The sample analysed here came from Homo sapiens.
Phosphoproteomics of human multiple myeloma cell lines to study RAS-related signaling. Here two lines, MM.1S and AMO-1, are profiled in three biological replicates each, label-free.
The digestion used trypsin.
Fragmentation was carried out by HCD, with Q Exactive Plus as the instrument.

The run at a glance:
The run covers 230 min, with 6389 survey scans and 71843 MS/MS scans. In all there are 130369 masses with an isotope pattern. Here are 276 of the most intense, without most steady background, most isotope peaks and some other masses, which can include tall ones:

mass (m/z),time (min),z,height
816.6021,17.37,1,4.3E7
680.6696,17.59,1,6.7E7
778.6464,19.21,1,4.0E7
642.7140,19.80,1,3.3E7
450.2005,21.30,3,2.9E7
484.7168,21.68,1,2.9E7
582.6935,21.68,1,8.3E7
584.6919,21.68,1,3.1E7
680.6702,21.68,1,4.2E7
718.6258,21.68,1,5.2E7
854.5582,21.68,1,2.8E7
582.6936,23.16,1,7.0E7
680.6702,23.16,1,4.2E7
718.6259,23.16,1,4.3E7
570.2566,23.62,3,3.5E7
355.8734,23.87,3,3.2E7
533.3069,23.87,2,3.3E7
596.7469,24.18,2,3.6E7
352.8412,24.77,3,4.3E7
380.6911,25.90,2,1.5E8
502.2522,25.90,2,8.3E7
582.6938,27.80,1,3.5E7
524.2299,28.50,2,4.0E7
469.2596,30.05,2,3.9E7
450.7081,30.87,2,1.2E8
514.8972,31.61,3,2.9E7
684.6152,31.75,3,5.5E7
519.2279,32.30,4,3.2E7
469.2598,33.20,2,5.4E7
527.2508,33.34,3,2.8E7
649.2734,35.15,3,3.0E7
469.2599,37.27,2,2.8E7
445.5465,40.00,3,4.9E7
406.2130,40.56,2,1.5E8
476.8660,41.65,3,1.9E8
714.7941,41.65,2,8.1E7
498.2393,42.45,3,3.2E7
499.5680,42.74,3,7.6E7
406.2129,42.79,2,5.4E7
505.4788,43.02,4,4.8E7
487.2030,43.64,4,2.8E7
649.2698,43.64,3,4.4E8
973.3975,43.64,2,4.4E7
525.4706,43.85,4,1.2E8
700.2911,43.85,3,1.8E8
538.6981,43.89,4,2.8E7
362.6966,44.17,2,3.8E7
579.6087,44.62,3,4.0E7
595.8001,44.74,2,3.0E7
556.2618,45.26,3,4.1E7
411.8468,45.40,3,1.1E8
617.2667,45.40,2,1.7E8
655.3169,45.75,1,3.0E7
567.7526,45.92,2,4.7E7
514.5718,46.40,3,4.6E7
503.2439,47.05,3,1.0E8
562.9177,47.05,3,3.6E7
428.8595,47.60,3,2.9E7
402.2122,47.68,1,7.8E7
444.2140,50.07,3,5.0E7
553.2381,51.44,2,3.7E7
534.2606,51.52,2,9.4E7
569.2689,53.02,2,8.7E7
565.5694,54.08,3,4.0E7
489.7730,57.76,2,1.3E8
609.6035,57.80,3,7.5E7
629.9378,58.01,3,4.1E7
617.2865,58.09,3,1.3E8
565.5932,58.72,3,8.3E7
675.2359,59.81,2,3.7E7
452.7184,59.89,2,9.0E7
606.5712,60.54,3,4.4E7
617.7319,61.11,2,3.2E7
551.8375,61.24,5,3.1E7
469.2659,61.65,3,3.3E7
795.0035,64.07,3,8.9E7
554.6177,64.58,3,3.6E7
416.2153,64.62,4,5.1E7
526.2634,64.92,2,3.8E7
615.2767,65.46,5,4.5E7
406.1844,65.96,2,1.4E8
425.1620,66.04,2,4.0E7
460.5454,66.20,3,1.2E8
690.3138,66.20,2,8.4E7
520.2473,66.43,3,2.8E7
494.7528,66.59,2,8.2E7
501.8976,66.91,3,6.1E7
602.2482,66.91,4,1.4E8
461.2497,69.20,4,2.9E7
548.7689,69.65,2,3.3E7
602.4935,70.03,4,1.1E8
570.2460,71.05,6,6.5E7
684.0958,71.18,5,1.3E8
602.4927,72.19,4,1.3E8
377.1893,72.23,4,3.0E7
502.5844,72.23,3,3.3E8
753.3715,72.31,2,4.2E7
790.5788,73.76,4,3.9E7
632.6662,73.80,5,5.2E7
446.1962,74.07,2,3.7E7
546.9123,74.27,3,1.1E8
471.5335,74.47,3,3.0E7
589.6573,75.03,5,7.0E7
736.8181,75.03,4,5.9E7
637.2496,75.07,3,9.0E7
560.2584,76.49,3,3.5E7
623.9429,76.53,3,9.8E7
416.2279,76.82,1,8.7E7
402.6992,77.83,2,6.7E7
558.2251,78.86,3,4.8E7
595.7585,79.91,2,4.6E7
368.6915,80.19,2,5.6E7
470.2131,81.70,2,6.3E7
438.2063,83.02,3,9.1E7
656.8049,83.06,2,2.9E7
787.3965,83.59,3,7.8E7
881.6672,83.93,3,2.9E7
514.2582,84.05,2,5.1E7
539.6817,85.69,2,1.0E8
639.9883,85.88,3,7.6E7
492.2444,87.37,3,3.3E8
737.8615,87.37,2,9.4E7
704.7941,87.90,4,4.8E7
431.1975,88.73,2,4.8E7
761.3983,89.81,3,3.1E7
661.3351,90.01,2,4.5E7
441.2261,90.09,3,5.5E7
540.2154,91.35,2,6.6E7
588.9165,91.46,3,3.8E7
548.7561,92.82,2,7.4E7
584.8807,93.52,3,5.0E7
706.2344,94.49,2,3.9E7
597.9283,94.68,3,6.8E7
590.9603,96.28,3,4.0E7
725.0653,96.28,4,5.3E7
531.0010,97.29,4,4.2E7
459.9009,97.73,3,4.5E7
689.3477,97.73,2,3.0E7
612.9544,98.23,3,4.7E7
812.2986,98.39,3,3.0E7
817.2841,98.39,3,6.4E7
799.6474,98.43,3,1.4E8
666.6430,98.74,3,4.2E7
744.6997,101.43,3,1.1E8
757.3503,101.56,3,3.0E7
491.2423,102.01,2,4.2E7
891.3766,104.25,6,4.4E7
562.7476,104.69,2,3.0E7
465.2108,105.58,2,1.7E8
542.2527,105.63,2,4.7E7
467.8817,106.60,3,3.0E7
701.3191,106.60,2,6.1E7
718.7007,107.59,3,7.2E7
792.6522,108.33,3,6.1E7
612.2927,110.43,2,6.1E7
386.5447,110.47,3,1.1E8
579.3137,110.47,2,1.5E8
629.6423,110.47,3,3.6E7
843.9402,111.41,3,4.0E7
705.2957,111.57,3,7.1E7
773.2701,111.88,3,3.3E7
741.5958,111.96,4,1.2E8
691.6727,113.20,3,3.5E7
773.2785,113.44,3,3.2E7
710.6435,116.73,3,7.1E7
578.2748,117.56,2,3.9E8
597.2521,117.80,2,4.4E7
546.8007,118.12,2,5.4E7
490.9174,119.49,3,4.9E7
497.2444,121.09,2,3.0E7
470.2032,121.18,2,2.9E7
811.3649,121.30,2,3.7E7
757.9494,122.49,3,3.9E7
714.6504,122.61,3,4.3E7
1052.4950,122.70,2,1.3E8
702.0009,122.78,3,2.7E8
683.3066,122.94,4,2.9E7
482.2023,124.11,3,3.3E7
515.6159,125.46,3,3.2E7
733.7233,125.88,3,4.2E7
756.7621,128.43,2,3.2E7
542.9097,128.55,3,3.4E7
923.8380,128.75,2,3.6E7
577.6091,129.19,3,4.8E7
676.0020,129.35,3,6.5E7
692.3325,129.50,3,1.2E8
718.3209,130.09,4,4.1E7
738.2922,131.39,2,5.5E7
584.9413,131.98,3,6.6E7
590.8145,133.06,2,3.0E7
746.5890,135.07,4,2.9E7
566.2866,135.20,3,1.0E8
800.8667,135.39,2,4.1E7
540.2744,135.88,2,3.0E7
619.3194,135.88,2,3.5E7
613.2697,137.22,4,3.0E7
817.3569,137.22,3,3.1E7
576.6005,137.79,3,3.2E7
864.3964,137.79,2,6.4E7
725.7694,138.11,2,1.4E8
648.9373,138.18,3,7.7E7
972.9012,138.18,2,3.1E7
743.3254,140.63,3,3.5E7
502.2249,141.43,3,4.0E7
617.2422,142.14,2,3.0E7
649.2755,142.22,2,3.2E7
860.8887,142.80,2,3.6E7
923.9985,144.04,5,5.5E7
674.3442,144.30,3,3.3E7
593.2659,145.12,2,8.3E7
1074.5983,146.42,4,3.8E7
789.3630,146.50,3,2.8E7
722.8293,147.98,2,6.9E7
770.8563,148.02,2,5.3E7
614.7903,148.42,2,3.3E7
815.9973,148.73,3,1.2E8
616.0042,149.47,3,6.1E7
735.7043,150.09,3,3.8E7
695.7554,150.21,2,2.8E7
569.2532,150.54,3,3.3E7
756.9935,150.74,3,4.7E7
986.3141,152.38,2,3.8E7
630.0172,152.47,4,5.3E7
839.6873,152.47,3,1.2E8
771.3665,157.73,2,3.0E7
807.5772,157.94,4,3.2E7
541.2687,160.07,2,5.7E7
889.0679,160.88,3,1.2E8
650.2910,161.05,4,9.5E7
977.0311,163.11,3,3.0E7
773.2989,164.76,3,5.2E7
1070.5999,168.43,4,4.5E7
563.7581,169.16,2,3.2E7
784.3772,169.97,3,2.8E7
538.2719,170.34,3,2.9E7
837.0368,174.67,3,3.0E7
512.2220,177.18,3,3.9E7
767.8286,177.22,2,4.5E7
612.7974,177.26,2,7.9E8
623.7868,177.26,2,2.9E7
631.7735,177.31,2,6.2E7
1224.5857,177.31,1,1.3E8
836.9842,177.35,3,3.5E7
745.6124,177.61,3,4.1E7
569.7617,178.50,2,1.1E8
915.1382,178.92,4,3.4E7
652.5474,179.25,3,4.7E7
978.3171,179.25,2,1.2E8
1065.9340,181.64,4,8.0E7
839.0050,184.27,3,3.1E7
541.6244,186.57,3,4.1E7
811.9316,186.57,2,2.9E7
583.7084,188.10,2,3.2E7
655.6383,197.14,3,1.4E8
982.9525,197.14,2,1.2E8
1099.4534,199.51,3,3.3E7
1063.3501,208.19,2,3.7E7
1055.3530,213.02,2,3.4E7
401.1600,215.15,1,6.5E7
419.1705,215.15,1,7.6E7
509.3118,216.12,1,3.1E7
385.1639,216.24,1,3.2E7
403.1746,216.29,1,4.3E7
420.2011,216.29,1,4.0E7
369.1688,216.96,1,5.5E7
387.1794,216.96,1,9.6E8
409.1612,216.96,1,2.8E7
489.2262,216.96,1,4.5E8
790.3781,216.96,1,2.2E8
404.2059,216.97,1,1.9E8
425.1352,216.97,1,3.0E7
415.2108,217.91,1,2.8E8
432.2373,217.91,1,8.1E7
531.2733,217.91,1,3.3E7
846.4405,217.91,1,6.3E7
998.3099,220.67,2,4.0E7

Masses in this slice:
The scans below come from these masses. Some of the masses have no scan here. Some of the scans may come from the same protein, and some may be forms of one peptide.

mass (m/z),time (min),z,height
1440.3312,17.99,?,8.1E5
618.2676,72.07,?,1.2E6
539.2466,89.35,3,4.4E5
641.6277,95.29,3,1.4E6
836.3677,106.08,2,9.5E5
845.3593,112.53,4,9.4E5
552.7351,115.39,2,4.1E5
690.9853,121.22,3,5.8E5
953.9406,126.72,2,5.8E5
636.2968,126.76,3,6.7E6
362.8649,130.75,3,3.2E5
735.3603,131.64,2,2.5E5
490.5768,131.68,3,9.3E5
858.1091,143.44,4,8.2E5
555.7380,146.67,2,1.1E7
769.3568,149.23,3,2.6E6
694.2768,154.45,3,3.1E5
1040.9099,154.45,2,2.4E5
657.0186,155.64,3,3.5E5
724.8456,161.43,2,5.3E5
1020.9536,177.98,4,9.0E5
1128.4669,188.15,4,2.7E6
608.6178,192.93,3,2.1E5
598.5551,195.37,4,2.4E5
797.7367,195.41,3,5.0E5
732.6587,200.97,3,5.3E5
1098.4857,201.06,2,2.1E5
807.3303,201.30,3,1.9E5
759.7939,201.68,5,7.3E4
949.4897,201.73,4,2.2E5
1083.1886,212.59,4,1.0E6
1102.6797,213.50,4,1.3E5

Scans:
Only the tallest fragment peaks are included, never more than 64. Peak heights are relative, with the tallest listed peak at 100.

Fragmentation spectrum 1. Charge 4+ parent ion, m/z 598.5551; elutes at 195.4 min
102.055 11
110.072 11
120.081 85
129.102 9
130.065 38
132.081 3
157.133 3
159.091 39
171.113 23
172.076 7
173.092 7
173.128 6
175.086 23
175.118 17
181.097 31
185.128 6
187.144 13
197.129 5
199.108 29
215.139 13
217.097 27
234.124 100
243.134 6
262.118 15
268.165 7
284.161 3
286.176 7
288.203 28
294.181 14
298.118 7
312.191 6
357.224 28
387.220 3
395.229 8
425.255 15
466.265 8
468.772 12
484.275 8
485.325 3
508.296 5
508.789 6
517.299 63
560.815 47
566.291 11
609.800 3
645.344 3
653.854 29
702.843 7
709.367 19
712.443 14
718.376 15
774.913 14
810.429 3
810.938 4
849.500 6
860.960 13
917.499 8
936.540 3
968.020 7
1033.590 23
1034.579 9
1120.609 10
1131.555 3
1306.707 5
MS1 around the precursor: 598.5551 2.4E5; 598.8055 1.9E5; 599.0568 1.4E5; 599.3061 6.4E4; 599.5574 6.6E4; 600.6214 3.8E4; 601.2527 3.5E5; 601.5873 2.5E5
Peak assignments:
175.118	y1 +R
288.203	y2 +L
810.429	y6
1131.555	y9 +PSH
566.291	y9++
609.800	y10++ +S
702.843	y11++ +W
262.118	b2 +NF
357.224	y3-H3PO4
485.325	y4-H3PO4
712.443	y6-H3PO4
849.500	y7-H3PO4
425.255	y7-H3PO4++
936.540	y8-H3PO4
468.772	y8-H3PO4++
1033.590	y9-H3PO4
517.299	y9-H3PO4++
1120.609	y10-H3PO4
560.815	y10-H3PO4++
1306.707	y11-H3PO4
653.854	y11-H3PO4++
718.376	y12-H3PO4++
774.913	y13-H3PO4++
860.960	y15-H3PO4++
917.499	y16-H3PO4++
968.020	y17-H3PO4++
234.124	a2
157.133	int. AL-CO
171.113	int. PT-CO
173.092	int. TA
181.097	int. PT-H2O
185.128	int. AL
187.144	int. TI-CO
197.129	int. TI-H2O
199.108	int. PT
215.139	int. TI
243.134	int. LE
268.165	int. ITA-H2O
286.176	int. ITA
294.181	int. PTI-H2O
312.191	int. PTI
387.220	int. TITA
484.275	int. PTITA
102.055	Imm-E
110.072	Imm-H
120.081	Imm-F
159.091	Imm-W
Peptide: NFPTITALEWSPSHNLKS[+79.9663]LR
Chance of being right: 99%
Alternatives: nothing close

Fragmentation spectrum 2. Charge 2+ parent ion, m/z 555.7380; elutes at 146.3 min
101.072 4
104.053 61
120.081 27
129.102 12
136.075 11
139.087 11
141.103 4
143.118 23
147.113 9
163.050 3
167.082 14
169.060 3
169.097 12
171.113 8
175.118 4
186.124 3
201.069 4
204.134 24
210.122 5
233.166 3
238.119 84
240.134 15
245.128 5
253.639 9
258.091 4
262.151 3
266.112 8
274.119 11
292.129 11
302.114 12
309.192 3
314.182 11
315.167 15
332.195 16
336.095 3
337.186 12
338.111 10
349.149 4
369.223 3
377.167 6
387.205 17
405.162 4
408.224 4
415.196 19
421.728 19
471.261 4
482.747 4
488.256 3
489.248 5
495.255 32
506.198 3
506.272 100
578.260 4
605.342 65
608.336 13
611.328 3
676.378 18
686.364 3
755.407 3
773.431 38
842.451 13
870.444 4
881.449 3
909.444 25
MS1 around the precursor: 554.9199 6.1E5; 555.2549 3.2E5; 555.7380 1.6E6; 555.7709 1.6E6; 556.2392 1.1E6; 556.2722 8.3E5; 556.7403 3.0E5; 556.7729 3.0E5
Peak assignments:
147.113	y1 +K
204.134	y2 +G
332.195	y3 +Q
495.255	y4 +Y
608.336	y5 +I
755.407	y6 +F
129.102	y1-H2O
186.124	y2-H2O
314.182	y3-H2O
315.167	y3-NH3
881.449	y8-H3PO4
201.069	b2-H3PO4
258.091	b3-H3PO4
405.162	b4-H3PO4
349.149	int. YQG
101.072	Imm-Q
104.053	Imm-M
120.081	Imm-F
136.075	Imm-Y
Peptide: MS[+79.9663]GFIYQGK
Chance of being right: 99%
Alternatives: nothing close

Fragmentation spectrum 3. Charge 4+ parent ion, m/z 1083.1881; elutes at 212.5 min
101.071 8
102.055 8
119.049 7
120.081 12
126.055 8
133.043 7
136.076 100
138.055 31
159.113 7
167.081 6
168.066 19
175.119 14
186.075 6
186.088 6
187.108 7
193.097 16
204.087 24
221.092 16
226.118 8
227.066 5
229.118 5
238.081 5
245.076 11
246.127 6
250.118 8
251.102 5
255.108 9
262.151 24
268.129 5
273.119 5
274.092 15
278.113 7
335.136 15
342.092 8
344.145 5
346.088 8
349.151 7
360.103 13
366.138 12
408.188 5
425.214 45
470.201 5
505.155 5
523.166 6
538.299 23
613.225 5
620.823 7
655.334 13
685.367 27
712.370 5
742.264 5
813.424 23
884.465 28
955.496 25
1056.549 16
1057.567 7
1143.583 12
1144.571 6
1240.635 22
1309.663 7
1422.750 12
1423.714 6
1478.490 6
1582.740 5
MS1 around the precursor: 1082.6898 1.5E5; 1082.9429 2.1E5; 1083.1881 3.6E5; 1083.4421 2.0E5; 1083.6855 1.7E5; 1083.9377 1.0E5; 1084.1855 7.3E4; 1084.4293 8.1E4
Peak assignments:
175.119	y1 +R
262.151	y2 +S
425.214	y3 +Y
538.299	y4 +I
685.367	y5 +F
813.424	y6 +Q
884.465	y7 +A
955.496	y8 +A
1056.549	y9 +T
1143.583	y10 +S
1240.635	y11 +P
620.823	y11++
221.092	b2 +GY
335.136	b3 +N
613.225	b5 +YD
742.264	b6 +E
1478.490	b12
408.188	y3-NH3
1309.663	y12-H3PO4
655.334	y12-H3PO4++
1422.750	y13-H3PO4
193.097	a2
159.113	int. SV-CO
186.088	int. GQ
187.108	int. SV
227.066	int. DE-H2O
229.118	int. DL
245.076	int. DE
250.118	int. YN-CO
251.102	int. YS
255.108	int. GQS-H2O
273.119	int. GQS
278.113	int. YN
342.092	int. DED-H2O
344.145	int. DDL
346.088	int. DDD
349.151	int. YGQ
360.103	int. DED
523.166	int. YDED
101.071	Imm-Q
102.055	Imm-E
120.081	Imm-F
133.043	Imm-C(cam)
136.076	Imm-Y
Peptide: GYNYDEDFEDDDLYGQSVEDDYC[+57.0215]IS[+79.9663]PSTAAQFIYSR selected as M+2
Chance of being right: 95%
Alternatives: nothing close

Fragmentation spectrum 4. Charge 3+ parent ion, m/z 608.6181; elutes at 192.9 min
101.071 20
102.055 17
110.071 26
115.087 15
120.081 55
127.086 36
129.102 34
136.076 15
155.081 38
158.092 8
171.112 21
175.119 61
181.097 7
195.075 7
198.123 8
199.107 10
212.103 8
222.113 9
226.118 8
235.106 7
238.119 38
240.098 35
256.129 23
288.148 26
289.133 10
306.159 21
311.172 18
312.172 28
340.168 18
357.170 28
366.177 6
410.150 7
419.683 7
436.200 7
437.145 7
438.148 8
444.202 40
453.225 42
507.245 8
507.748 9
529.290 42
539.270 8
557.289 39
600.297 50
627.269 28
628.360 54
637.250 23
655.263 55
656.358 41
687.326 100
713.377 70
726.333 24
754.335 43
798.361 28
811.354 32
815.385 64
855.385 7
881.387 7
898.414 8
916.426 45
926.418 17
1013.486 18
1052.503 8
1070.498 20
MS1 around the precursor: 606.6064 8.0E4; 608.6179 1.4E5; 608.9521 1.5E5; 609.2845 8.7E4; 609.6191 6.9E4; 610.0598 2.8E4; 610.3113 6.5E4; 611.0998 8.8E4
Peak assignments:
175.119	y1 +R
306.159	y2 +M
453.225	y3 +F
600.297	y4 +F
687.326	y5 +S
815.385	y6 +Q
916.426	y7 +T
1013.486	y8 +P
507.245	y8++
1070.498	y9 +G
288.148	b2 +RM
655.263	b5 +S[+79.9663]SL
754.335	b6 +V
811.354	b7 +G
158.092	y1-NH3
289.133	y2-NH3
436.200	y3-NH3
798.361	y6-NH3
898.414	y7-H2O
1052.503	y9-H2O
357.170	b3-H3PO4
444.202	b4-H3PO4
557.289	b5-H3PO4
637.250	b5-H2O
656.358	b6-H3PO4
713.377	b7-H3PO4
627.269	a5
726.333	a6
127.086	int. GP-CO
155.081	int. GP
171.112	int. PT-CO
181.097	int. PT-H2O
199.107	int. PT
235.106	int. SF
238.119	int. GPT-H2O
256.129	int. GPT
101.071	Imm-Q
120.081	Imm-F
507.748	y8++ isotope
Peptide: RMS[+79.9663]SLVGPTQSFFMR
Chance of being right: 90%
Alternatives: RMSS[+79.9663]LVGPTQSFFMR (10%)
These differ only in where the modification sits.

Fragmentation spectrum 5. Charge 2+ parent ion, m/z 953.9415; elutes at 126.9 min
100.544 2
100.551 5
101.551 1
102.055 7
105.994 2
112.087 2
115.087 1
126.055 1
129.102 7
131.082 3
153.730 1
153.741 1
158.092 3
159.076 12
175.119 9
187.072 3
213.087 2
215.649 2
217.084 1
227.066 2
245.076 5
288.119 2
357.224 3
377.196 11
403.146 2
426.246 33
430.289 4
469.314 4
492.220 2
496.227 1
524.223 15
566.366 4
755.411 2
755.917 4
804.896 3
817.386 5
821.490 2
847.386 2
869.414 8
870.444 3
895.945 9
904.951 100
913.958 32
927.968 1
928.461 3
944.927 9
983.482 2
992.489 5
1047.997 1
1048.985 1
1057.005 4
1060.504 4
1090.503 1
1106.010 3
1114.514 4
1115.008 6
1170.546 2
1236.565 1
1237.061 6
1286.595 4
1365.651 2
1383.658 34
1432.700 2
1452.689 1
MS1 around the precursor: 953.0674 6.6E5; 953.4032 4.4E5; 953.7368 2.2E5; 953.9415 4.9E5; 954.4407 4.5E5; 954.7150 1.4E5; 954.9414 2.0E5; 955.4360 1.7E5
Peak assignments:
175.119	y1 +R
377.196	y3 +MA
492.220	y4 +D
817.386	y7 +PVE
1060.504	y10 +TAA
1383.658	y13 +PPE
357.224	b3 +VTR
524.223	b4 +S[+79.9663]
1090.503	b10
158.092	y1-NH3
1365.651	y13-H2O
1452.689	y14-H3PO4
804.896	y15-H3PO4++
426.246	b4-H3PO4
1432.700	b14-H3PO4
496.227	a4
904.951	parent-H3PO4++
944.927	parent-H2O++
217.084	int. ED-CO
227.066	int. ED-H2O
245.076	int. ED
102.055	Imm-E
112.087	Imm-R-NH3
Peptide: VTRS[+79.9663]PPETAAPVEDMAR
Chance of being right: 99%
Alternatives: nothing close

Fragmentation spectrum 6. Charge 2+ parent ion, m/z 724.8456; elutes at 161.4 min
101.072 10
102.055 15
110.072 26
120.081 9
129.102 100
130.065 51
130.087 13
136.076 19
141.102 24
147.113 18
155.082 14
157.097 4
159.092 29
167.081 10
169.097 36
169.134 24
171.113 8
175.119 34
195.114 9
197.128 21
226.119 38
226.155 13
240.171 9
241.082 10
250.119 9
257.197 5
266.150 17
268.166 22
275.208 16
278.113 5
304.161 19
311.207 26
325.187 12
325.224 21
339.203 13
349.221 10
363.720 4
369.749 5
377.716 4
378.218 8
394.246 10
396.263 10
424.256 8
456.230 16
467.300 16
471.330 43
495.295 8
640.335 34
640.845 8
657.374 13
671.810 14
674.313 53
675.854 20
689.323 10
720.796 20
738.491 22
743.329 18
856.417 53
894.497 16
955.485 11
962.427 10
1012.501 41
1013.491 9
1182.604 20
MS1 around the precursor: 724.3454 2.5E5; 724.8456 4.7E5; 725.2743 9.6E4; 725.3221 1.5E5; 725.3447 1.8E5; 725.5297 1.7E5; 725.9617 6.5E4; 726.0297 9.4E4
Peak assignments:
175.119	y1 +R
304.161	y2 +E
674.313	y6
689.323	y13++
169.097	b2 +AP
226.119	b3 +G
339.203	b4 +L
495.295	b6 +GV
743.329	y7-H3PO4
856.417	y8-H3PO4
955.485	y9-H3PO4
1012.501	y10-H3PO4
1182.604	y12-H3PO4
640.335	y13-H3PO4++
378.218	b5-H2O
141.102	a2
311.207	a4
467.300	a6
675.854	parent-H3PO4++
268.166	int. PGL
325.187	int. PGLG
424.256	int. PGLGV
102.055	Imm-E
Peptide: APGLGVLS[+79.9663]PSGEER
Chance of being right: 99%
Alternatives: nothing close

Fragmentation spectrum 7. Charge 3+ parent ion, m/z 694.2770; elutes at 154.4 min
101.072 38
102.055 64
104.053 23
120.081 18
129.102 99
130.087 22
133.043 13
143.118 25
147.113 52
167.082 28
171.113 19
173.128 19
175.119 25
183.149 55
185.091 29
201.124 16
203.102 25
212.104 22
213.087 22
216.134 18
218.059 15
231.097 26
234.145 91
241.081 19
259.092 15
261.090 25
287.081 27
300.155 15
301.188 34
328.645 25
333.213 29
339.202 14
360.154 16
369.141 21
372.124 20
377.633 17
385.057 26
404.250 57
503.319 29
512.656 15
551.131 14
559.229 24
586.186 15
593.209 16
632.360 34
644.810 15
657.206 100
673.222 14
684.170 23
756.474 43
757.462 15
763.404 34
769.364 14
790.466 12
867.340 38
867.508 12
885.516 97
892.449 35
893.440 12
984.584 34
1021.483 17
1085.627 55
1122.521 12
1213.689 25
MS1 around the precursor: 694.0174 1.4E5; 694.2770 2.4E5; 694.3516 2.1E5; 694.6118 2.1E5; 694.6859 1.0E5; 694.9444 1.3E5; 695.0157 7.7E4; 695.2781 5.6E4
Peak assignments:
147.113	y1 +K
234.145	y2 +S
333.213	y3 +V
404.250	y4 +A
503.319	y5 +V
632.360	y6 +E
763.404	y7 +M
892.449	y8 +E
1021.483	y9 +E
218.059	b2 +C[+57.0215]G
385.057	b3 +S[+79.9663]
684.170	b6 +PSD
129.102	y1-H2O
130.087	y1-NH3
216.134	y2-H2O
287.081	b3-H3PO4
551.131	b5-H2O
586.186	b6-H3PO4
673.222	b7-H3PO4
133.043	a1
300.155	int. EVA
102.055	Imm-E
104.053	Imm-M
Peptide: C[+57.0215]GS[+79.9663]PSDSSTTEEMEVAVSK
Chance of being right: 98%
Alternatives: nothing close

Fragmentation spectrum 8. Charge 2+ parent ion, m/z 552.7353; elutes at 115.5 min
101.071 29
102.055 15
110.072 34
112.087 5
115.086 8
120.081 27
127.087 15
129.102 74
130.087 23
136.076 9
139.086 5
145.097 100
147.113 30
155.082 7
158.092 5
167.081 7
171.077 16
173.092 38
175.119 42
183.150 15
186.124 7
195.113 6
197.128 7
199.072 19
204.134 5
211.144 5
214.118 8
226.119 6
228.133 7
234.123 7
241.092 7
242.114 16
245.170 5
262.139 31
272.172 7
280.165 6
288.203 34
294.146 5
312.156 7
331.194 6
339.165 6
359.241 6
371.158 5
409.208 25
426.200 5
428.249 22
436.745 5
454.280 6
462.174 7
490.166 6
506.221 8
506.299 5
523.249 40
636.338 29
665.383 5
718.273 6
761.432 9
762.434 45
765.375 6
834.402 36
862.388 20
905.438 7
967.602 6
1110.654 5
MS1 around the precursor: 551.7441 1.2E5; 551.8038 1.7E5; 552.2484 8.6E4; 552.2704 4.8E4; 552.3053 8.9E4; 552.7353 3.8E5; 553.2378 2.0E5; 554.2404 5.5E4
Peak assignments:
147.113	y1 +K
262.139	y2 +D
409.208	y3 +F
523.249	y4 +N
636.338	y5 +I
765.375	y6 +E
173.092	b2 +TA
129.102	y1-H2O
130.087	y1-NH3
506.221	y4-NH3
834.402	y7-H3PO4
905.438	y8-H3PO4
155.082	b2-H2O
242.114	b3-H3PO4
371.158	b4-H3PO4
145.097	a2
228.133	int. IN
102.055	Imm-E
120.081	Imm-F
Peptide: TAS[+79.9663]EINFDK
Chance of being right: 99%
Alternatives: nothing close

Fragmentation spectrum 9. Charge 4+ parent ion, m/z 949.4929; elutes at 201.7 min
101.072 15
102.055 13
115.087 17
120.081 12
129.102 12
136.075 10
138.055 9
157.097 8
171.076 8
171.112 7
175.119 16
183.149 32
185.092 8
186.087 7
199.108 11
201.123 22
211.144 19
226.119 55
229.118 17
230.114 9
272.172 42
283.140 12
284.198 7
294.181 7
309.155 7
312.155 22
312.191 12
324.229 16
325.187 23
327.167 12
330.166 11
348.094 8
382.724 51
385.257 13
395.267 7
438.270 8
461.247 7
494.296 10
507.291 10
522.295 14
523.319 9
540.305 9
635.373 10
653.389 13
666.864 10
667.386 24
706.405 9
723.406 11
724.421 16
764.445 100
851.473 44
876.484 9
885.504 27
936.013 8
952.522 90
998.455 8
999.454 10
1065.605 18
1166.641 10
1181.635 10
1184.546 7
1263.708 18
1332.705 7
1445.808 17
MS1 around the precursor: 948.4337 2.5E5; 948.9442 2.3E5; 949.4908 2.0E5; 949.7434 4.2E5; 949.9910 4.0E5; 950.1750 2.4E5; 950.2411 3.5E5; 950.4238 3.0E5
Peak assignments:
175.119	y1 +R
272.172	y2 +P
385.257	y3 +L
667.386	y6 +PNA
764.445	y7 +P
382.724	y7++
851.473	y8 +S
952.522	y9 +T
1065.605	y10 +I
1166.641	y11 +T
1263.708	y12 +P
229.118	b2 +EV
330.166	b3 +T
540.305	b5 +PI
653.389	b6 +L
724.421	b7 +A
666.864	y13-H3PO4++
1445.808	y14-H3PO4
723.406	y14-H3PO4++
885.504	y17-H3PO4++
936.013	y18-H3PO4++
312.155	b3-H2O
522.295	b5-H2O
635.373	b6-H2O
706.405	b7-H2O
102.055	a1
201.123	a2
157.097	int. SP-CO
171.112	int. TP-CO
183.149	int. PI-CO
185.092	int. SP
186.087	int. NA
199.108	int. TP
211.144	int. PI
226.119	int. PQ
230.114	int. QT
283.140	int. GPQ
294.181	int. TPI-H2O
309.155	int. PPN
312.191	int. TPI
324.229	int. PIL
325.187	int. PQV
327.167	int. PQT
395.267	int. PILA
438.270	int. PQVL
101.072	Imm-Q
Peptide: EVTPILAQTQSSGPQTSTTPQVLS[+79.9663]PTITSPPNALPR
Chance of being right: 90%
Alternatives: nothing close

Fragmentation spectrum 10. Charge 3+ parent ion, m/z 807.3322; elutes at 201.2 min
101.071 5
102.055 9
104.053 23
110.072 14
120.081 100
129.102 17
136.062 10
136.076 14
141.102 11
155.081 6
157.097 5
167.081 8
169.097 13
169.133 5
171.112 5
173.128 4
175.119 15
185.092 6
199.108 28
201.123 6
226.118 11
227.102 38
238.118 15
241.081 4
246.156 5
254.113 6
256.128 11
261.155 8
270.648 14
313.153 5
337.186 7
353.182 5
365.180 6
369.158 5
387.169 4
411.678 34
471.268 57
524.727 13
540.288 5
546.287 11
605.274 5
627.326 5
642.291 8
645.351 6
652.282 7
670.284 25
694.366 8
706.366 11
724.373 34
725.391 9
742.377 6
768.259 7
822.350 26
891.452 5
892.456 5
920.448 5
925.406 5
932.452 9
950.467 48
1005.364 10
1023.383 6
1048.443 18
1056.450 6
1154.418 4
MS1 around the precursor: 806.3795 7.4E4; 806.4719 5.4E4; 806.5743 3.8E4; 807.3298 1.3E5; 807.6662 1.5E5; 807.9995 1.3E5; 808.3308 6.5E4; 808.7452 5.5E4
Peak assignments:
175.119	y1 +R
246.156	y2 +A
471.268	y5 +PGA
822.350	y8 +PSS[+79.9663]
411.678	y8++
1048.443	y10 +PE
524.727	y10++
768.259	b7
1023.383	b10 +PAS
1154.418	b11 +M
540.288	y6-H3PO4
270.648	y6-H3PO4++
627.326	y7-H3PO4
724.373	y8-H3PO4
950.467	y10-H3PO4
670.284	b7-H3PO4
925.406	b10-H3PO4
1005.364	b10-H2O
1056.450	b11-H3PO4
141.102	int. PA-CO
155.081	int. PG
157.097	int. PS-CO
167.081	int. PS-H2O
169.097	int. PA
185.092	int. PS
199.108	int. PE-CO
226.118	int. PGA
227.102	int. PE
238.118	int. PAS-H2O
256.128	int. PAS
387.169	int. PASM
605.274	int. PASMFA
102.055	Imm-E
104.053	Imm-M
120.081	Imm-F
Peptide: SAMDS[+79.9663]PVPASMFAPEPSS[+79.9663]PGAAR
Chance of being right: 75%
Alternatives: S[+79.9663]AMDSPVPASMFAPEPSS[+79.9663]PGAAR (10%)
These differ only in where the modification sits.

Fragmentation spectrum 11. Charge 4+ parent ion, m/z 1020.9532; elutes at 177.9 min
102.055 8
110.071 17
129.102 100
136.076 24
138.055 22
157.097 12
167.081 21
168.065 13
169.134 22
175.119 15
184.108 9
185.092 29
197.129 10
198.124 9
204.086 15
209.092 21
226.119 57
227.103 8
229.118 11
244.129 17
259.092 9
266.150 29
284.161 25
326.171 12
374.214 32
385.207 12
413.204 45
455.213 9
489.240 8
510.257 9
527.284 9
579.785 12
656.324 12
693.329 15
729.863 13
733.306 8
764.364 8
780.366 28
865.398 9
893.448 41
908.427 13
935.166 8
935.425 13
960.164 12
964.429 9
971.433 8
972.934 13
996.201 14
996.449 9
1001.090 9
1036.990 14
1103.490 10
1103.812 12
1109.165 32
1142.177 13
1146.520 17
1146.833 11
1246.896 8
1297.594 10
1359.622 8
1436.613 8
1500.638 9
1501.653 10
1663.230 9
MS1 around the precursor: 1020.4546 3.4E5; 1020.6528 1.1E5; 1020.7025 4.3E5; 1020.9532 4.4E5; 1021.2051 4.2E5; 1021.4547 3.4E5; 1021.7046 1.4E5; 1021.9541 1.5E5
Peak assignments:
175.119	y1 +R
374.214	y3 +QA
489.240	y4 +D
693.329	y6 +GF
780.366	y7 +S
893.448	y8 +L
579.785	y10++ +HQ
1359.622	y12 +SN
729.863	y13++ +V
244.129	b2 +DK
527.284	b5 +PSV
656.324	b6 +E
764.364	y14-H3PO4++
908.427	y17-H3PO4++
972.934	y18-H3PO4++
1036.990	y19-H3PO4++
1663.230	y29-H3PO4++
226.119	b2-H2O
227.103	b2-NH3
510.257	b5-NH3
266.150	int. PSV-H2O
284.161	int. PSV
326.171	int. VEP
413.204	int. PSVE
455.213	int. EPVE
733.306	int. PVEEYD
102.055	Imm-E
110.071	Imm-H
136.076	Imm-Y
Peptide: DKPSVEPVEEYDYEDLKESSNS[+79.9663]VSNHQLSGFDQAR selected as M+2
Chance of being right: 60%
Alternatives: DKPSVEPVEEYDYEDLKES[+79.9663]SNSVSNHQLSGFDQAR selected as M+2 (15%); DKPSVEPVEEYDYEDLKESS[+79.9663]NSVSNHQLSGFDQAR selected as M+2 (15%)
These differ only in where the modification sits.

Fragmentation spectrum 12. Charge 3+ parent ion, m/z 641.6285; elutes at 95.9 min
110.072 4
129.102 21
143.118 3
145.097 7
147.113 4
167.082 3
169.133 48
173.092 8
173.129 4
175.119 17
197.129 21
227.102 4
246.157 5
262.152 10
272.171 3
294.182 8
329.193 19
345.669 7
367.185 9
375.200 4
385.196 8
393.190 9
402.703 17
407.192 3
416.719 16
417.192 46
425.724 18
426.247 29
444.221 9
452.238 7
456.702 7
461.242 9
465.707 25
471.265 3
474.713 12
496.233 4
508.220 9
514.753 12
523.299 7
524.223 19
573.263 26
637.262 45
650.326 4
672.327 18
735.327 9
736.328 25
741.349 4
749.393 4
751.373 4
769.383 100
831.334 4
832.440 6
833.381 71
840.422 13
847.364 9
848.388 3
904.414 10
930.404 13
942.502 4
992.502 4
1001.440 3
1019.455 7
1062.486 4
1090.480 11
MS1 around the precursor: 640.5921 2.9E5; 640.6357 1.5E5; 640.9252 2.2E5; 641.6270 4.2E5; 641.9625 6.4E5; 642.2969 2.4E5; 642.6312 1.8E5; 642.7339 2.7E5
Against scan 5, the neutral mass is about 16.00 Da heavier. Recurring here: scan 5's b4, b10 and y1. Shifted by that mass: that scan's y3 to 393.190, y4 to 508.220, y7 to 833.381.
Peak assignments:
175.119	y1 +R
246.157	y2 +A
393.190	y3 +M[+15.9949]
508.220	y4 +D
637.262	y5 +E
736.328	y6 +V
833.381	y7 +P
417.192	y7++
904.414	y8 +A
524.223	b4
847.364	b7 +PPE
474.713	b8++ +T
1019.455	b9 +A
1090.480	b10 +A
329.193	y3-CH4SO
444.221	y4-CH4SO
573.263	y5-CH4SO
672.327	y6-CH4SO
769.383	y7-CH4SO
385.196	y7-CH4SO++
840.422	y8-CH4SO
426.247	b4-H3PO4
523.299	b5-H3PO4
262.152	b5-H3PO4++
749.393	b7-H3PO4
375.200	b7-H3PO4++
930.404	b8-H2O
425.724	b8-H3PO4++
465.707	b8-H2O++
1001.440	b9-H2O
461.242	b9-H3PO4++
173.129	a2
145.097	int. TA-CO
169.133	int. PV-CO
173.092	int. TA
197.129	int. PV
227.102	int. PE
Peptide: VTRS[+79.9663]PPETAAPVEDM[+15.9949]AR
Chance of being right: 85%
Alternatives: VT[+79.9663]RSPPETAAPVEDM[+15.9949]AR (10%)
These differ only in where the modification sits.

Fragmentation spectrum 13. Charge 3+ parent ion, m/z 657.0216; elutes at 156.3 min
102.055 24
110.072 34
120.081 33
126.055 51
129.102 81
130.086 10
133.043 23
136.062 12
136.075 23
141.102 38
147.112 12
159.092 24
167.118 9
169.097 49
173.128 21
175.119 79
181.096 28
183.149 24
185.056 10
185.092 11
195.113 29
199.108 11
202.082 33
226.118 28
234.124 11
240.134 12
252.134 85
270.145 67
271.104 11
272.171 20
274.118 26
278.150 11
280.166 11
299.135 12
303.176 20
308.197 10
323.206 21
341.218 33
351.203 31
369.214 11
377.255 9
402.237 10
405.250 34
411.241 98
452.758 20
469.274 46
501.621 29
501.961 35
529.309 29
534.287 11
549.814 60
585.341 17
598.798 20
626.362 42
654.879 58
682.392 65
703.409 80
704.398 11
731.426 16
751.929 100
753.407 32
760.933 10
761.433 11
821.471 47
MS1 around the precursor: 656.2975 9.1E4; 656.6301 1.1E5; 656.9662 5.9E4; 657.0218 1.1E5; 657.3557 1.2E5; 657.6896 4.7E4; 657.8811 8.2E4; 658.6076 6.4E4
Peak assignments:
175.119	y1 +R
821.471	y7
411.241	y7++
598.798	y10++ +PPT[+79.9663]
169.097	b2 +AP
270.145	b3 +T
369.214	b4 +V
452.758	y8-H3PO4++
549.814	y10-H3PO4++
654.879	y12-H3PO4++
703.409	y13-H3PO4++
751.929	y14-H3PO4++
252.134	b3-H2O
351.203	b4-H2O
141.102	a2
341.218	a4
167.118	int. PP-CO
181.096	int. PT-H2O
195.113	int. PP
199.108	int. PT
226.118	int. PQ
308.197	int. PPL
405.250	int. PPPL
Peptide: APTVPPPLPPT[+79.9663]PPQPARR
Chance of being right: 99%
Alternatives: nothing close

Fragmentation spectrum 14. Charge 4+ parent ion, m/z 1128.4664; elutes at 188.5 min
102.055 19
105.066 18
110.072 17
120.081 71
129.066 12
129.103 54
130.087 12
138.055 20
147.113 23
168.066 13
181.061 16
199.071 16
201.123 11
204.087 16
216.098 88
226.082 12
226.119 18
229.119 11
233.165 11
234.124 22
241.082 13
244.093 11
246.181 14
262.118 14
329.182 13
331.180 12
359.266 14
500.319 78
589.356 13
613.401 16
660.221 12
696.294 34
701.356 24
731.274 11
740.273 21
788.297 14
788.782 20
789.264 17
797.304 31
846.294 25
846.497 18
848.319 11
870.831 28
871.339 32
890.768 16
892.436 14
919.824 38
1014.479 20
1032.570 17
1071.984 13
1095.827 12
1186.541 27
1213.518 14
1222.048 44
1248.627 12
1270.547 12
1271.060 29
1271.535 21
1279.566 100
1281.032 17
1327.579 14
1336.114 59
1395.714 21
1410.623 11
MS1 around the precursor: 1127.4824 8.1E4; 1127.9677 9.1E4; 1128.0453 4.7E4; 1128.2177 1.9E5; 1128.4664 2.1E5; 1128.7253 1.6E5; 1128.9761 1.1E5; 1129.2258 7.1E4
Peak assignments: none made
Peptide: no peptide assigned

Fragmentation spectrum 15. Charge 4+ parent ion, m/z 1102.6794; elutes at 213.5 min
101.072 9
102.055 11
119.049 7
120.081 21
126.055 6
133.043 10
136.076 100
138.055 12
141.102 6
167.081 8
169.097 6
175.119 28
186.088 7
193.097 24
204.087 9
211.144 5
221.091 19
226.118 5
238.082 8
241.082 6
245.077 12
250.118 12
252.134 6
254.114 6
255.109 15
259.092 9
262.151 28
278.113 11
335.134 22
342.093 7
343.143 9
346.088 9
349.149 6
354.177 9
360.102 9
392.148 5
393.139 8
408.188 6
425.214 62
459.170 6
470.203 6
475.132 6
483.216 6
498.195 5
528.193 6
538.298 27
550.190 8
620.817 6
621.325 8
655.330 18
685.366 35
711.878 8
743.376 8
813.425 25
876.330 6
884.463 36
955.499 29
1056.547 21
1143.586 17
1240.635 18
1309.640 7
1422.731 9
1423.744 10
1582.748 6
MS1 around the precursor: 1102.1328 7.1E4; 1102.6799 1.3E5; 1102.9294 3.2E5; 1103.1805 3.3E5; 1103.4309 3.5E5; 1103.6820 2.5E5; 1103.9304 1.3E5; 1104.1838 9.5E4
Peak assignments:
175.119	y1 +R
262.151	y2 +S
425.214	y3 +Y
538.298	y4 +I
685.366	y5 +F
813.425	y6 +Q
884.463	y7 +A
955.499	y8 +A
1056.547	y9 +T
1143.586	y10 +S
1240.635	y11 +P
620.817	y11++
221.091	b2 +GY
335.134	b3 +N
498.195	b4 +Y
408.188	y3-NH3
655.330	y12-H3PO4++
1422.731	y13-H3PO4
711.878	y13-H3PO4++
193.097	a2
470.203	a4
186.088	int. GQ
245.077	int. DE
250.118	int. YN-CO
278.113	int. YN
342.093	int. DED-H2O
346.088	int. DDD
349.149	int. YGQ
360.102	int. DED
392.148	int. EDF
393.139	int. NYD
459.170	int. DDDL
475.132	int. EDDD
101.072	Imm-Q
102.055	Imm-E
120.081	Imm-F
133.043	Imm-C(cam)
136.076	Imm-Y
1423.744	y13-H3PO4 isotope
Peptide: GYNYDEDFEDDDLYGQS[+79.9663]VEDDYC[+57.0215]IS[+79.9663]PSTAAQFIYSR
Chance of being right: 70%
Alternatives: GYNYDEDFEDDDLY[+79.9663]GQSVEDDYC[+57.0215]IS[+79.9663]PSTAAQFIYSR (10%); GYNYDEDFEDDDLYGQSVEDDY[+79.9663]C[+57.0215]IS[+79.9663]PSTAAQFIYSR (5%)
These differ only in where the modification sits.

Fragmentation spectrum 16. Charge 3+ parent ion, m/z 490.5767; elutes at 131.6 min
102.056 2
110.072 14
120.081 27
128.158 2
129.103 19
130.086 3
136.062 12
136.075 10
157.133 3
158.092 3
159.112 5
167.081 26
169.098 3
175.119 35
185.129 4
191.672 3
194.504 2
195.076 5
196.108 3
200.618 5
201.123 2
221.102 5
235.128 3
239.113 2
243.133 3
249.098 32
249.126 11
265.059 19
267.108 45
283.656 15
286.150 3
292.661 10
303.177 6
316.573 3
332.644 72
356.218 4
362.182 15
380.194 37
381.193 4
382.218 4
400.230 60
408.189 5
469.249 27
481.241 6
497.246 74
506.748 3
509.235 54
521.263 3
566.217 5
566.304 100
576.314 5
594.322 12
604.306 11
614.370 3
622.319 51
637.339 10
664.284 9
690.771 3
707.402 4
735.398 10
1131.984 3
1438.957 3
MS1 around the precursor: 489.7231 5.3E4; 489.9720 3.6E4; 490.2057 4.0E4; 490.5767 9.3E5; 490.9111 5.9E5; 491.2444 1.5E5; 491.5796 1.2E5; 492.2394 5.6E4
Peak assignments:
175.119	y1 +R
303.177	y2 +Q
400.230	y3 +P
200.618	y3++
664.284	y5 +PS[+79.9663]
332.644	y5++
267.108	b2 +EH
380.194	b3 +I
509.235	b4 +E
622.319	b5 +I
735.398	b6 +I
158.092	y1-NH3
286.150	y2-NH3
382.218	y3-H2O
469.249	y4-H3PO4
235.128	y4-H3PO4++
566.304	y5-H3PO4
283.656	y5-H3PO4++
637.339	y6-H3PO4
249.098	b2-H2O
362.182	b3-H2O
604.306	b5-H2O
102.056	a1
239.113	a2
481.241	a4
594.322	a5
157.133	int. IA-CO
169.098	int. AP
185.129	int. IA
243.133	int. IE
265.059	int. PS[+79.9663]
356.218	int. IEI
110.072	Imm-H
Peptide: EHIEIIAPS[+79.9663]PQR
Chance of being right: 99%
Alternatives: nothing close

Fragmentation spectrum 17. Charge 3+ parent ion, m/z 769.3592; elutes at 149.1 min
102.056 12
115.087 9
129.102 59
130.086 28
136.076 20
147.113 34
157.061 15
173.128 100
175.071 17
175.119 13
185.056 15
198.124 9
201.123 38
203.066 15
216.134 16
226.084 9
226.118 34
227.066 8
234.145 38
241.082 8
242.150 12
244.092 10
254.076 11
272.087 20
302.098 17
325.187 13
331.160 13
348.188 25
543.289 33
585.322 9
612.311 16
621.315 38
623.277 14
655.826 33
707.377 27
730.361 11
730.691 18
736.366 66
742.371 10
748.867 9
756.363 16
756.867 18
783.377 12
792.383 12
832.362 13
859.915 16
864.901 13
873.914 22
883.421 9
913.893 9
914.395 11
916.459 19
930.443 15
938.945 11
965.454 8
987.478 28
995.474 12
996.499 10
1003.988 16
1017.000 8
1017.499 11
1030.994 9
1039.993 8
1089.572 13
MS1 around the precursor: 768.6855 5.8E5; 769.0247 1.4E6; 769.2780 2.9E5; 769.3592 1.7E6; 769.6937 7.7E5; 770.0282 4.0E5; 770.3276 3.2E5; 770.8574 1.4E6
Peak assignments:
147.113	y1 +K
234.145	y2 +S
348.188	y3 +N
201.123	b2 +SI
621.315	b10++
129.102	y1-H2O
130.086	y1-NH3
216.134	y2-H2O
331.160	y3-NH3
883.421	y14-H3PO4++
1003.988	y16-H3PO4++
612.311	b10-H2O++
655.826	b11-H3PO4++
748.867	b12-H3PO4++
792.383	b13-H3PO4++
832.362	b13-H2O++
873.914	b14-H3PO4++
913.893	b14-H2O++
914.395	b14-NH3++
987.478	b16-H3PO4++
1030.994	b17-H3PO4++
173.128	a2
736.366	parent-H3PO4+++
226.084	int. EN-H2O
242.150	int. LQ
244.092	int. EN
102.056	Imm-E
136.076	Imm-Y
Peptide: SILQEENRRDS[+79.9663]WSYINSK selected as M+1
Chance of being right: 98%
Alternatives: nothing close

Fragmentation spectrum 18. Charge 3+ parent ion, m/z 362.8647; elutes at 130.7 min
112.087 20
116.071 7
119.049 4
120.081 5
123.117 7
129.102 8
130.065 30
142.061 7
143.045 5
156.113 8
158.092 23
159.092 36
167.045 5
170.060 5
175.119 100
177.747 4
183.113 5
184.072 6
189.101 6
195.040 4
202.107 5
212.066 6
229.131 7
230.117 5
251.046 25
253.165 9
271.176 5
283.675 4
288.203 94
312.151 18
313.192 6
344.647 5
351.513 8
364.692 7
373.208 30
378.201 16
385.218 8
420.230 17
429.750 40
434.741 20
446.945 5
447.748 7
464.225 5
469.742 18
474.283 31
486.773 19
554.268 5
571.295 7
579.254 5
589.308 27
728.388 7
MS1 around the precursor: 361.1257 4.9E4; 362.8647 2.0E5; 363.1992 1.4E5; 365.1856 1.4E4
Peak assignments:
175.119	y1 +R
288.203	y2 +L
474.283	y3 +W
589.308	y4 +D
373.208	y5++ +R
429.750	y6++ +L
486.773	y7++ +N
158.092	y1-NH3
271.176	y2-NH3
229.131	y3-NH3++
571.295	y4-H2O
728.388	y5-NH3
364.692	y5-NH3++
212.066	b2-NH3
385.218	int. LRD
112.087	Imm-R-NH3
159.092	Imm-W
Peptide: NNLRDWLR
Chance of being right: 99%
Alternatives: nothing close

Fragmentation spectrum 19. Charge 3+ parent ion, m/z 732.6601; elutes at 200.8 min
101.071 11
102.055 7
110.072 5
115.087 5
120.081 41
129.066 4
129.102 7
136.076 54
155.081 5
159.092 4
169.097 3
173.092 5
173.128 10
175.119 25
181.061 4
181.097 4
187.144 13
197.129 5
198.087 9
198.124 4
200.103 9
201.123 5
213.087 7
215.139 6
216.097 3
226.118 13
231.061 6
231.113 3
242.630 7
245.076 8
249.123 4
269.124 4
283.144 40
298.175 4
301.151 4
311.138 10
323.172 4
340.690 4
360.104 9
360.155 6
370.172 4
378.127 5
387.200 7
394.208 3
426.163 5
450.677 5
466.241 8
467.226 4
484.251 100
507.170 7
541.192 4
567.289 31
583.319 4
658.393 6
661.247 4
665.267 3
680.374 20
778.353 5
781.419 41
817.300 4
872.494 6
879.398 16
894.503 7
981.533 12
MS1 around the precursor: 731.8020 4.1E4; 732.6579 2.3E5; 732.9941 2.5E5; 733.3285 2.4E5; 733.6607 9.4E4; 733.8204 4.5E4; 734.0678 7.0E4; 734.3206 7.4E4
Peak assignments:
175.119	y1 +R
387.200	y3 +PD
484.251	y4 +P
242.630	y4++
665.267	y5 +T[+79.9663]
778.353	y6 +I
879.398	y7 +T
311.138	b2 +YF
426.163	b3 +D
541.192	b4 +D
817.300	b6 +EF
370.172	y3-NH3
466.241	y4-H2O
467.226	y4-NH3
567.289	y5-H3PO4
680.374	y6-H3PO4
340.690	y6-H3PO4++
781.419	y7-H3PO4
894.503	y8-H3PO4
981.533	y9-H3PO4
283.144	a2
155.081	int. TA-H2O
173.092	int. TA
173.128	int. SI-CO
187.144	int. IT-CO
197.129	int. IT-H2O
198.087	int. QS-H2O
200.103	int. AQ
201.123	int. SI
213.087	int. PD
215.139	int. IT
216.097	int. QS
231.061	int. DD
231.113	int. FT-H2O
245.076	int. DE
249.123	int. FT
301.151	int. TAQ
360.104	int. DDE
378.127	int. FDD
507.170	int. FDDE
101.071	Imm-Q
102.055	Imm-E
120.081	Imm-F
136.076	Imm-Y
Peptide: YFDDEFTAQSITIT[+79.9663]PPDR
Chance of being right: 99%
Alternatives: nothing close

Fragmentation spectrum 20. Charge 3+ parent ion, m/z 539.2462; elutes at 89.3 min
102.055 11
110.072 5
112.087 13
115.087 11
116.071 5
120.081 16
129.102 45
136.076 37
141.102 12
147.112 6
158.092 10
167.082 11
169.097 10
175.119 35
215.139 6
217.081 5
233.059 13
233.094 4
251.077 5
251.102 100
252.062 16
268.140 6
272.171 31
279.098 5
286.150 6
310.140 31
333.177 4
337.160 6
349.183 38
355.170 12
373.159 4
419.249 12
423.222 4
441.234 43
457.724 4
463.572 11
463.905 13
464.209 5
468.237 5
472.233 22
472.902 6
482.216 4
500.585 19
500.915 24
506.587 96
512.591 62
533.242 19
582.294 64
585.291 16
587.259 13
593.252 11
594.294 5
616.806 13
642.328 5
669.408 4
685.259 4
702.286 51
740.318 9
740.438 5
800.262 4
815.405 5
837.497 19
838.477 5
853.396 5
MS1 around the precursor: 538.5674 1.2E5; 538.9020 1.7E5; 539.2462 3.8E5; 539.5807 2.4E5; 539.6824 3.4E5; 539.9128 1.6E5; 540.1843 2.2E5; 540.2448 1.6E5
Peak assignments:
175.119	y1 +R
349.183	y3 +SS
464.209	y4 +D
593.252	y5 +E
740.318	y6 +F
853.396	y7 +L
582.294	y10++ +PGR
286.150	b2 +ER
158.092	y1-NH3
616.806	y11-H3PO4++
268.140	b2-H2O
355.170	b3-H3PO4
333.177	b6-H3PO4++
373.159	b6-H2O++
585.291	b10-H3PO4++
102.055	a1
506.587	parent-H3PO4+++
533.242	parent-H2O+++
112.087	Imm-R-NH3
120.081	Imm-F
Peptide: ERS[+79.9663]PGRLFEDSSR
Chance of being right: 99%
Alternatives: nothing close

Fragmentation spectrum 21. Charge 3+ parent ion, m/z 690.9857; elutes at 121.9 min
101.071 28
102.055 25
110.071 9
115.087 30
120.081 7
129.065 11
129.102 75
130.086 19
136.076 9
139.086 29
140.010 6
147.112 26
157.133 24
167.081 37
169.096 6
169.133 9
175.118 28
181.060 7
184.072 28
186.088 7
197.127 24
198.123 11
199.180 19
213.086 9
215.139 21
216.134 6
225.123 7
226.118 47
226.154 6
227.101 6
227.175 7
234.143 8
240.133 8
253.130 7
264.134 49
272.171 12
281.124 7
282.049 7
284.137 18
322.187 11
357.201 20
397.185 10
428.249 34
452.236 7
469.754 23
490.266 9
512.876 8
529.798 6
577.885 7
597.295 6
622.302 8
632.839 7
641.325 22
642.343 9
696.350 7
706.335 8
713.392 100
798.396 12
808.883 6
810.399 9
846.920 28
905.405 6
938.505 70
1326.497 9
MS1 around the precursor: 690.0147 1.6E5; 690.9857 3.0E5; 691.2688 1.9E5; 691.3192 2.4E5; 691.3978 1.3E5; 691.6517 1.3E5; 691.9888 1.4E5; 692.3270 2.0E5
Peak assignments:
147.112	y1 +K
234.143	y2 +S
713.392	y6
357.201	y6++
938.505	y8 +PQ
469.754	y8++
798.396	y14++
846.920	y15++ +P
282.049	b3 +GGS[+79.9663]
129.102	y1-H2O
130.086	y1-NH3
216.134	y2-H2O
696.350	y13-H2O++
184.072	b3-H3PO4
281.124	b4-H3PO4
706.335	b8-H3PO4
101.071	Imm-Q
102.055	Imm-E
Peptide: GGS[+79.9663]PPWAANSQPQPPRESK
Chance of being right: 90%
Alternatives: nothing close

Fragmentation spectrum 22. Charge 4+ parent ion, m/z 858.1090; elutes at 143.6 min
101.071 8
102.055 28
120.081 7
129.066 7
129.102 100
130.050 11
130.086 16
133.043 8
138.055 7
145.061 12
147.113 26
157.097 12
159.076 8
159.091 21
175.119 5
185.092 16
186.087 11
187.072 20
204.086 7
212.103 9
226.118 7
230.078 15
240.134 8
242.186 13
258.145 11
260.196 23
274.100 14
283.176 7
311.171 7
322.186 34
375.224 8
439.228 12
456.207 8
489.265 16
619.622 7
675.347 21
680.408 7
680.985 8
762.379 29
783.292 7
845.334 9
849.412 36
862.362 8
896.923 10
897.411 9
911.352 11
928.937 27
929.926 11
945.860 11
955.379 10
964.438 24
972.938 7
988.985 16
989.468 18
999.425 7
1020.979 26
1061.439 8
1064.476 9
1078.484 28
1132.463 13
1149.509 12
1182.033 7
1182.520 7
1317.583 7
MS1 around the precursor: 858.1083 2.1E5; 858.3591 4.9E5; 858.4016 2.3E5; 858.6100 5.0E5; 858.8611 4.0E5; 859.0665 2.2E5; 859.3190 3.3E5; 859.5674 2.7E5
Peak assignments:
147.113	y1 +K
260.196	y2 +I
375.224	y3 +D
489.265	y4 +N
675.347	y5 +W
762.379	y6 +S
849.412	y7 +S
964.438	y8 +D
1078.484	y9 +N
1149.509	y10 +A
258.145	b2 +KE
783.292	b6
911.352	b14++
129.102	y1-H2O
130.086	y1-NH3
242.186	y2-H2O
1317.583	y12-H2O
240.134	b2-H2O
456.207	b4-H3PO4
945.860	b15-H2O++
101.071	Imm-Q
102.055	Imm-E
133.043	Imm-C(cam)
159.091	Imm-W
Peptide: KES[+79.9663]ETQC[+57.0215]QTENKYDSVSGEANDSSWNDIK
Chance of being right: 80%
Alternatives: KESET[+79.9663]QC[+57.0215]QTENKYDSVSGEANDSSWNDIK (15%)
These differ only in where the modification sits.

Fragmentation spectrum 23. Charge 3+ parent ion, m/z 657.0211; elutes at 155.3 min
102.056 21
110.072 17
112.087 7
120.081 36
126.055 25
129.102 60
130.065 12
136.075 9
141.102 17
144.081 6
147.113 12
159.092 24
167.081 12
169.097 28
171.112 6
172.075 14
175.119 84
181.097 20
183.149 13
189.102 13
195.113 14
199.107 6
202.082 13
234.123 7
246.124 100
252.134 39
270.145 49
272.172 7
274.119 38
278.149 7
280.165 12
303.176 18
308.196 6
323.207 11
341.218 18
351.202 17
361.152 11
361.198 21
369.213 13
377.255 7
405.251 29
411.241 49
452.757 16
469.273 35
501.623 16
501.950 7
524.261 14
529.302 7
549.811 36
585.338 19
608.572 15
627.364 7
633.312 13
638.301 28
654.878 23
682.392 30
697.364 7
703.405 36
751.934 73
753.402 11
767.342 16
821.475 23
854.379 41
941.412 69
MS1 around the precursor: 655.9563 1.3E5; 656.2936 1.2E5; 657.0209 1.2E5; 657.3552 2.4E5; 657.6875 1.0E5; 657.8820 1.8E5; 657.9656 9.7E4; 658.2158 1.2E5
The same precursor as scan 13. The peaks in common include that scan's b2, b3, b4, y1, y7 and y7++.
Peak assignments:
175.119	y1 +R
627.364	y5
821.475	y7 +PP
411.241	y7++
169.097	b2 +AP
270.145	b3 +T
369.213	b4 +V
452.757	y8-H3PO4++
549.811	y10-H3PO4++
654.878	y12-H3PO4++
703.405	y13-H3PO4++
751.934	y14-H3PO4++
252.134	b3-H2O
351.202	b4-H2O
141.102	a2
341.218	a4
308.196	int. PPL
405.251	int. PPPL
112.087	Imm-R-NH3
Peptide: APTVPPPLPPT[+79.9663]PPQPARR
Chance of being right: 99%
Alternatives: nothing close

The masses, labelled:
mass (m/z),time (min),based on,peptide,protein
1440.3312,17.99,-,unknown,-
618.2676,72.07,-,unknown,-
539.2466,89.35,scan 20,ERS[+79.9663]PGRLFEDSSR,CIT
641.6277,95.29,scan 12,VTRS[+79.9663]PPETAAPVEDM[+15.9949]AR (site uncertain),SH3BP1 (or a close relative)
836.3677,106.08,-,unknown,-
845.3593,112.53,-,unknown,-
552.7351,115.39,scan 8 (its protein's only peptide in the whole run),TAS[+79.9663]EINFDK,MAP4K5 (rests on one peptide)
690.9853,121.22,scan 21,GGS[+79.9663]PPWAANSQPQPPRESK,MYLK
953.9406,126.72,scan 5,VTRS[+79.9663]PPETAAPVEDMAR,SH3BP1 (or a close relative)
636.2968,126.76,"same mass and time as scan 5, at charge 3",VTRS[+79.9663]PPETAAPVEDMAR,SH3BP1 (or a close relative)
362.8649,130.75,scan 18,NNLRDWLR,RPL22 (or a close relative)
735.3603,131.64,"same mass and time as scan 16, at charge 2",EHIEIIAPS[+79.9663]PQR,EIF2AK3
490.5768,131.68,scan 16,EHIEIIAPS[+79.9663]PQR,EIF2AK3
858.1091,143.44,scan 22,KES[+79.9663]ETQC[+57.0215]QTENKYDSVSGEANDSSWNDIK (site uncertain),EIF2AK3
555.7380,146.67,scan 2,MS[+79.9663]GFIYQGK,ARHGEF6 (or a close relative)
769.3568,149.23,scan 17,SILQEENRRDS[+79.9663]WSYINSK selected as M+1,ITGA4
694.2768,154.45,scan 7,C[+57.0215]GS[+79.9663]PSDSSTTEEMEVAVSK,AKT2
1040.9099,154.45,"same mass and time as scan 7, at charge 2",C[+57.0215]GS[+79.9663]PSDSSTTEEMEVAVSK,AKT2
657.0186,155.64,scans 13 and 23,APTVPPPLPPT[+79.9663]PPQPARR,SH3BP1
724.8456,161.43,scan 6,APGLGVLS[+79.9663]PSGEER,MYLK
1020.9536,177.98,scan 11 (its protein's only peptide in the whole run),DKPSVEPVEEYDYEDLKESSNS[+79.9663]VSNHQLSGFDQAR selected as M+2 (site uncertain),HBS1L (rests on one peptide)
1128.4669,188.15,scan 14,unknown,-
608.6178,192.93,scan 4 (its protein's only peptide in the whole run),RMS[+79.9663]SLVGPTQSFFMR (site uncertain),MS4A1 (rests on one peptide)
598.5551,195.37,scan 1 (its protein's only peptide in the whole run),NFPTITALEWSPSHNLKS[+79.9663]LR,WDR11 (rests on one peptide)
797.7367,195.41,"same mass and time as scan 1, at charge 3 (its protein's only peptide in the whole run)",NFPTITALEWSPSHNLKS[+79.9663]LR,WDR11 (rests on one peptide)
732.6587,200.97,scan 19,YFDDEFTAQSITIT[+79.9663]PPDR,AKT2
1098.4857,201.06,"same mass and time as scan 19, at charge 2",YFDDEFTAQSITIT[+79.9663]PPDR,AKT2
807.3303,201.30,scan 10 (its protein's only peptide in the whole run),SAMDS[+79.9663]PVPASMFAPEPSS[+79.9663]PGAAR (site uncertain),GTPBP1 (rests on one peptide)
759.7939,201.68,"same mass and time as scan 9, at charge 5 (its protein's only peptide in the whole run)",EVTPILAQTQSSGPQTSTTPQVLS[+79.9663]PTITSPPNALPR,CDC27 (rests on one peptide)
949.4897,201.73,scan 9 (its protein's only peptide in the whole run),EVTPILAQTQSSGPQTSTTPQVLS[+79.9663]PTITSPPNALPR,CDC27 (rests on one peptide)
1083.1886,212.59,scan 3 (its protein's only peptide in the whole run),GYNYDEDFEDDDLYGQSVEDDYC[+57.0215]IS[+79.9663]PSTAAQFIYSR selected as M+2,HBS1L (rests on one peptide)
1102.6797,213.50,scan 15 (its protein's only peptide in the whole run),GYNYDEDFEDDDLYGQS[+79.9663]VEDDYC[+57.0215]IS[+79.9663]PSTAAQFIYSR (site uncertain),HBS1L (rests on one peptide)

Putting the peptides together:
- Scans 3, 11 and 15: 2 peptides of HBS1-like protein (HBS1L, Q9Y450). These scans cover residues 9-44 and 46-80 of its 684 residues.
- Scans 5, 12, 13 and 23: 2 peptides of SH3 domain-binding protein 1 (SH3BP1, Q9Y3L3). These scans cover residues 547-563 and 616-633 of its 701 residues. 1 of the peptides could also come from a close relative.
- Scans 6 and 21: 2 peptides of Myosin light chain kinase, smooth muscle (MYLK, Q15746). These scans cover residues 303-321 and 358-371 of its 1914 residues.
- Scans 7 and 19: 2 peptides of RAC-beta serine/threonine-protein kinase (AKT2, P31751). These scans cover residues 124-142 and 438-455 of its 481 residues.
- Scans 16 and 22: 2 peptides of Eukaryotic translation initiation factor 2-alpha kinase 3 (EIF2AK3, Q9NZJ5). These scans cover residues 553-581 and 707-718 of its 1116 residues.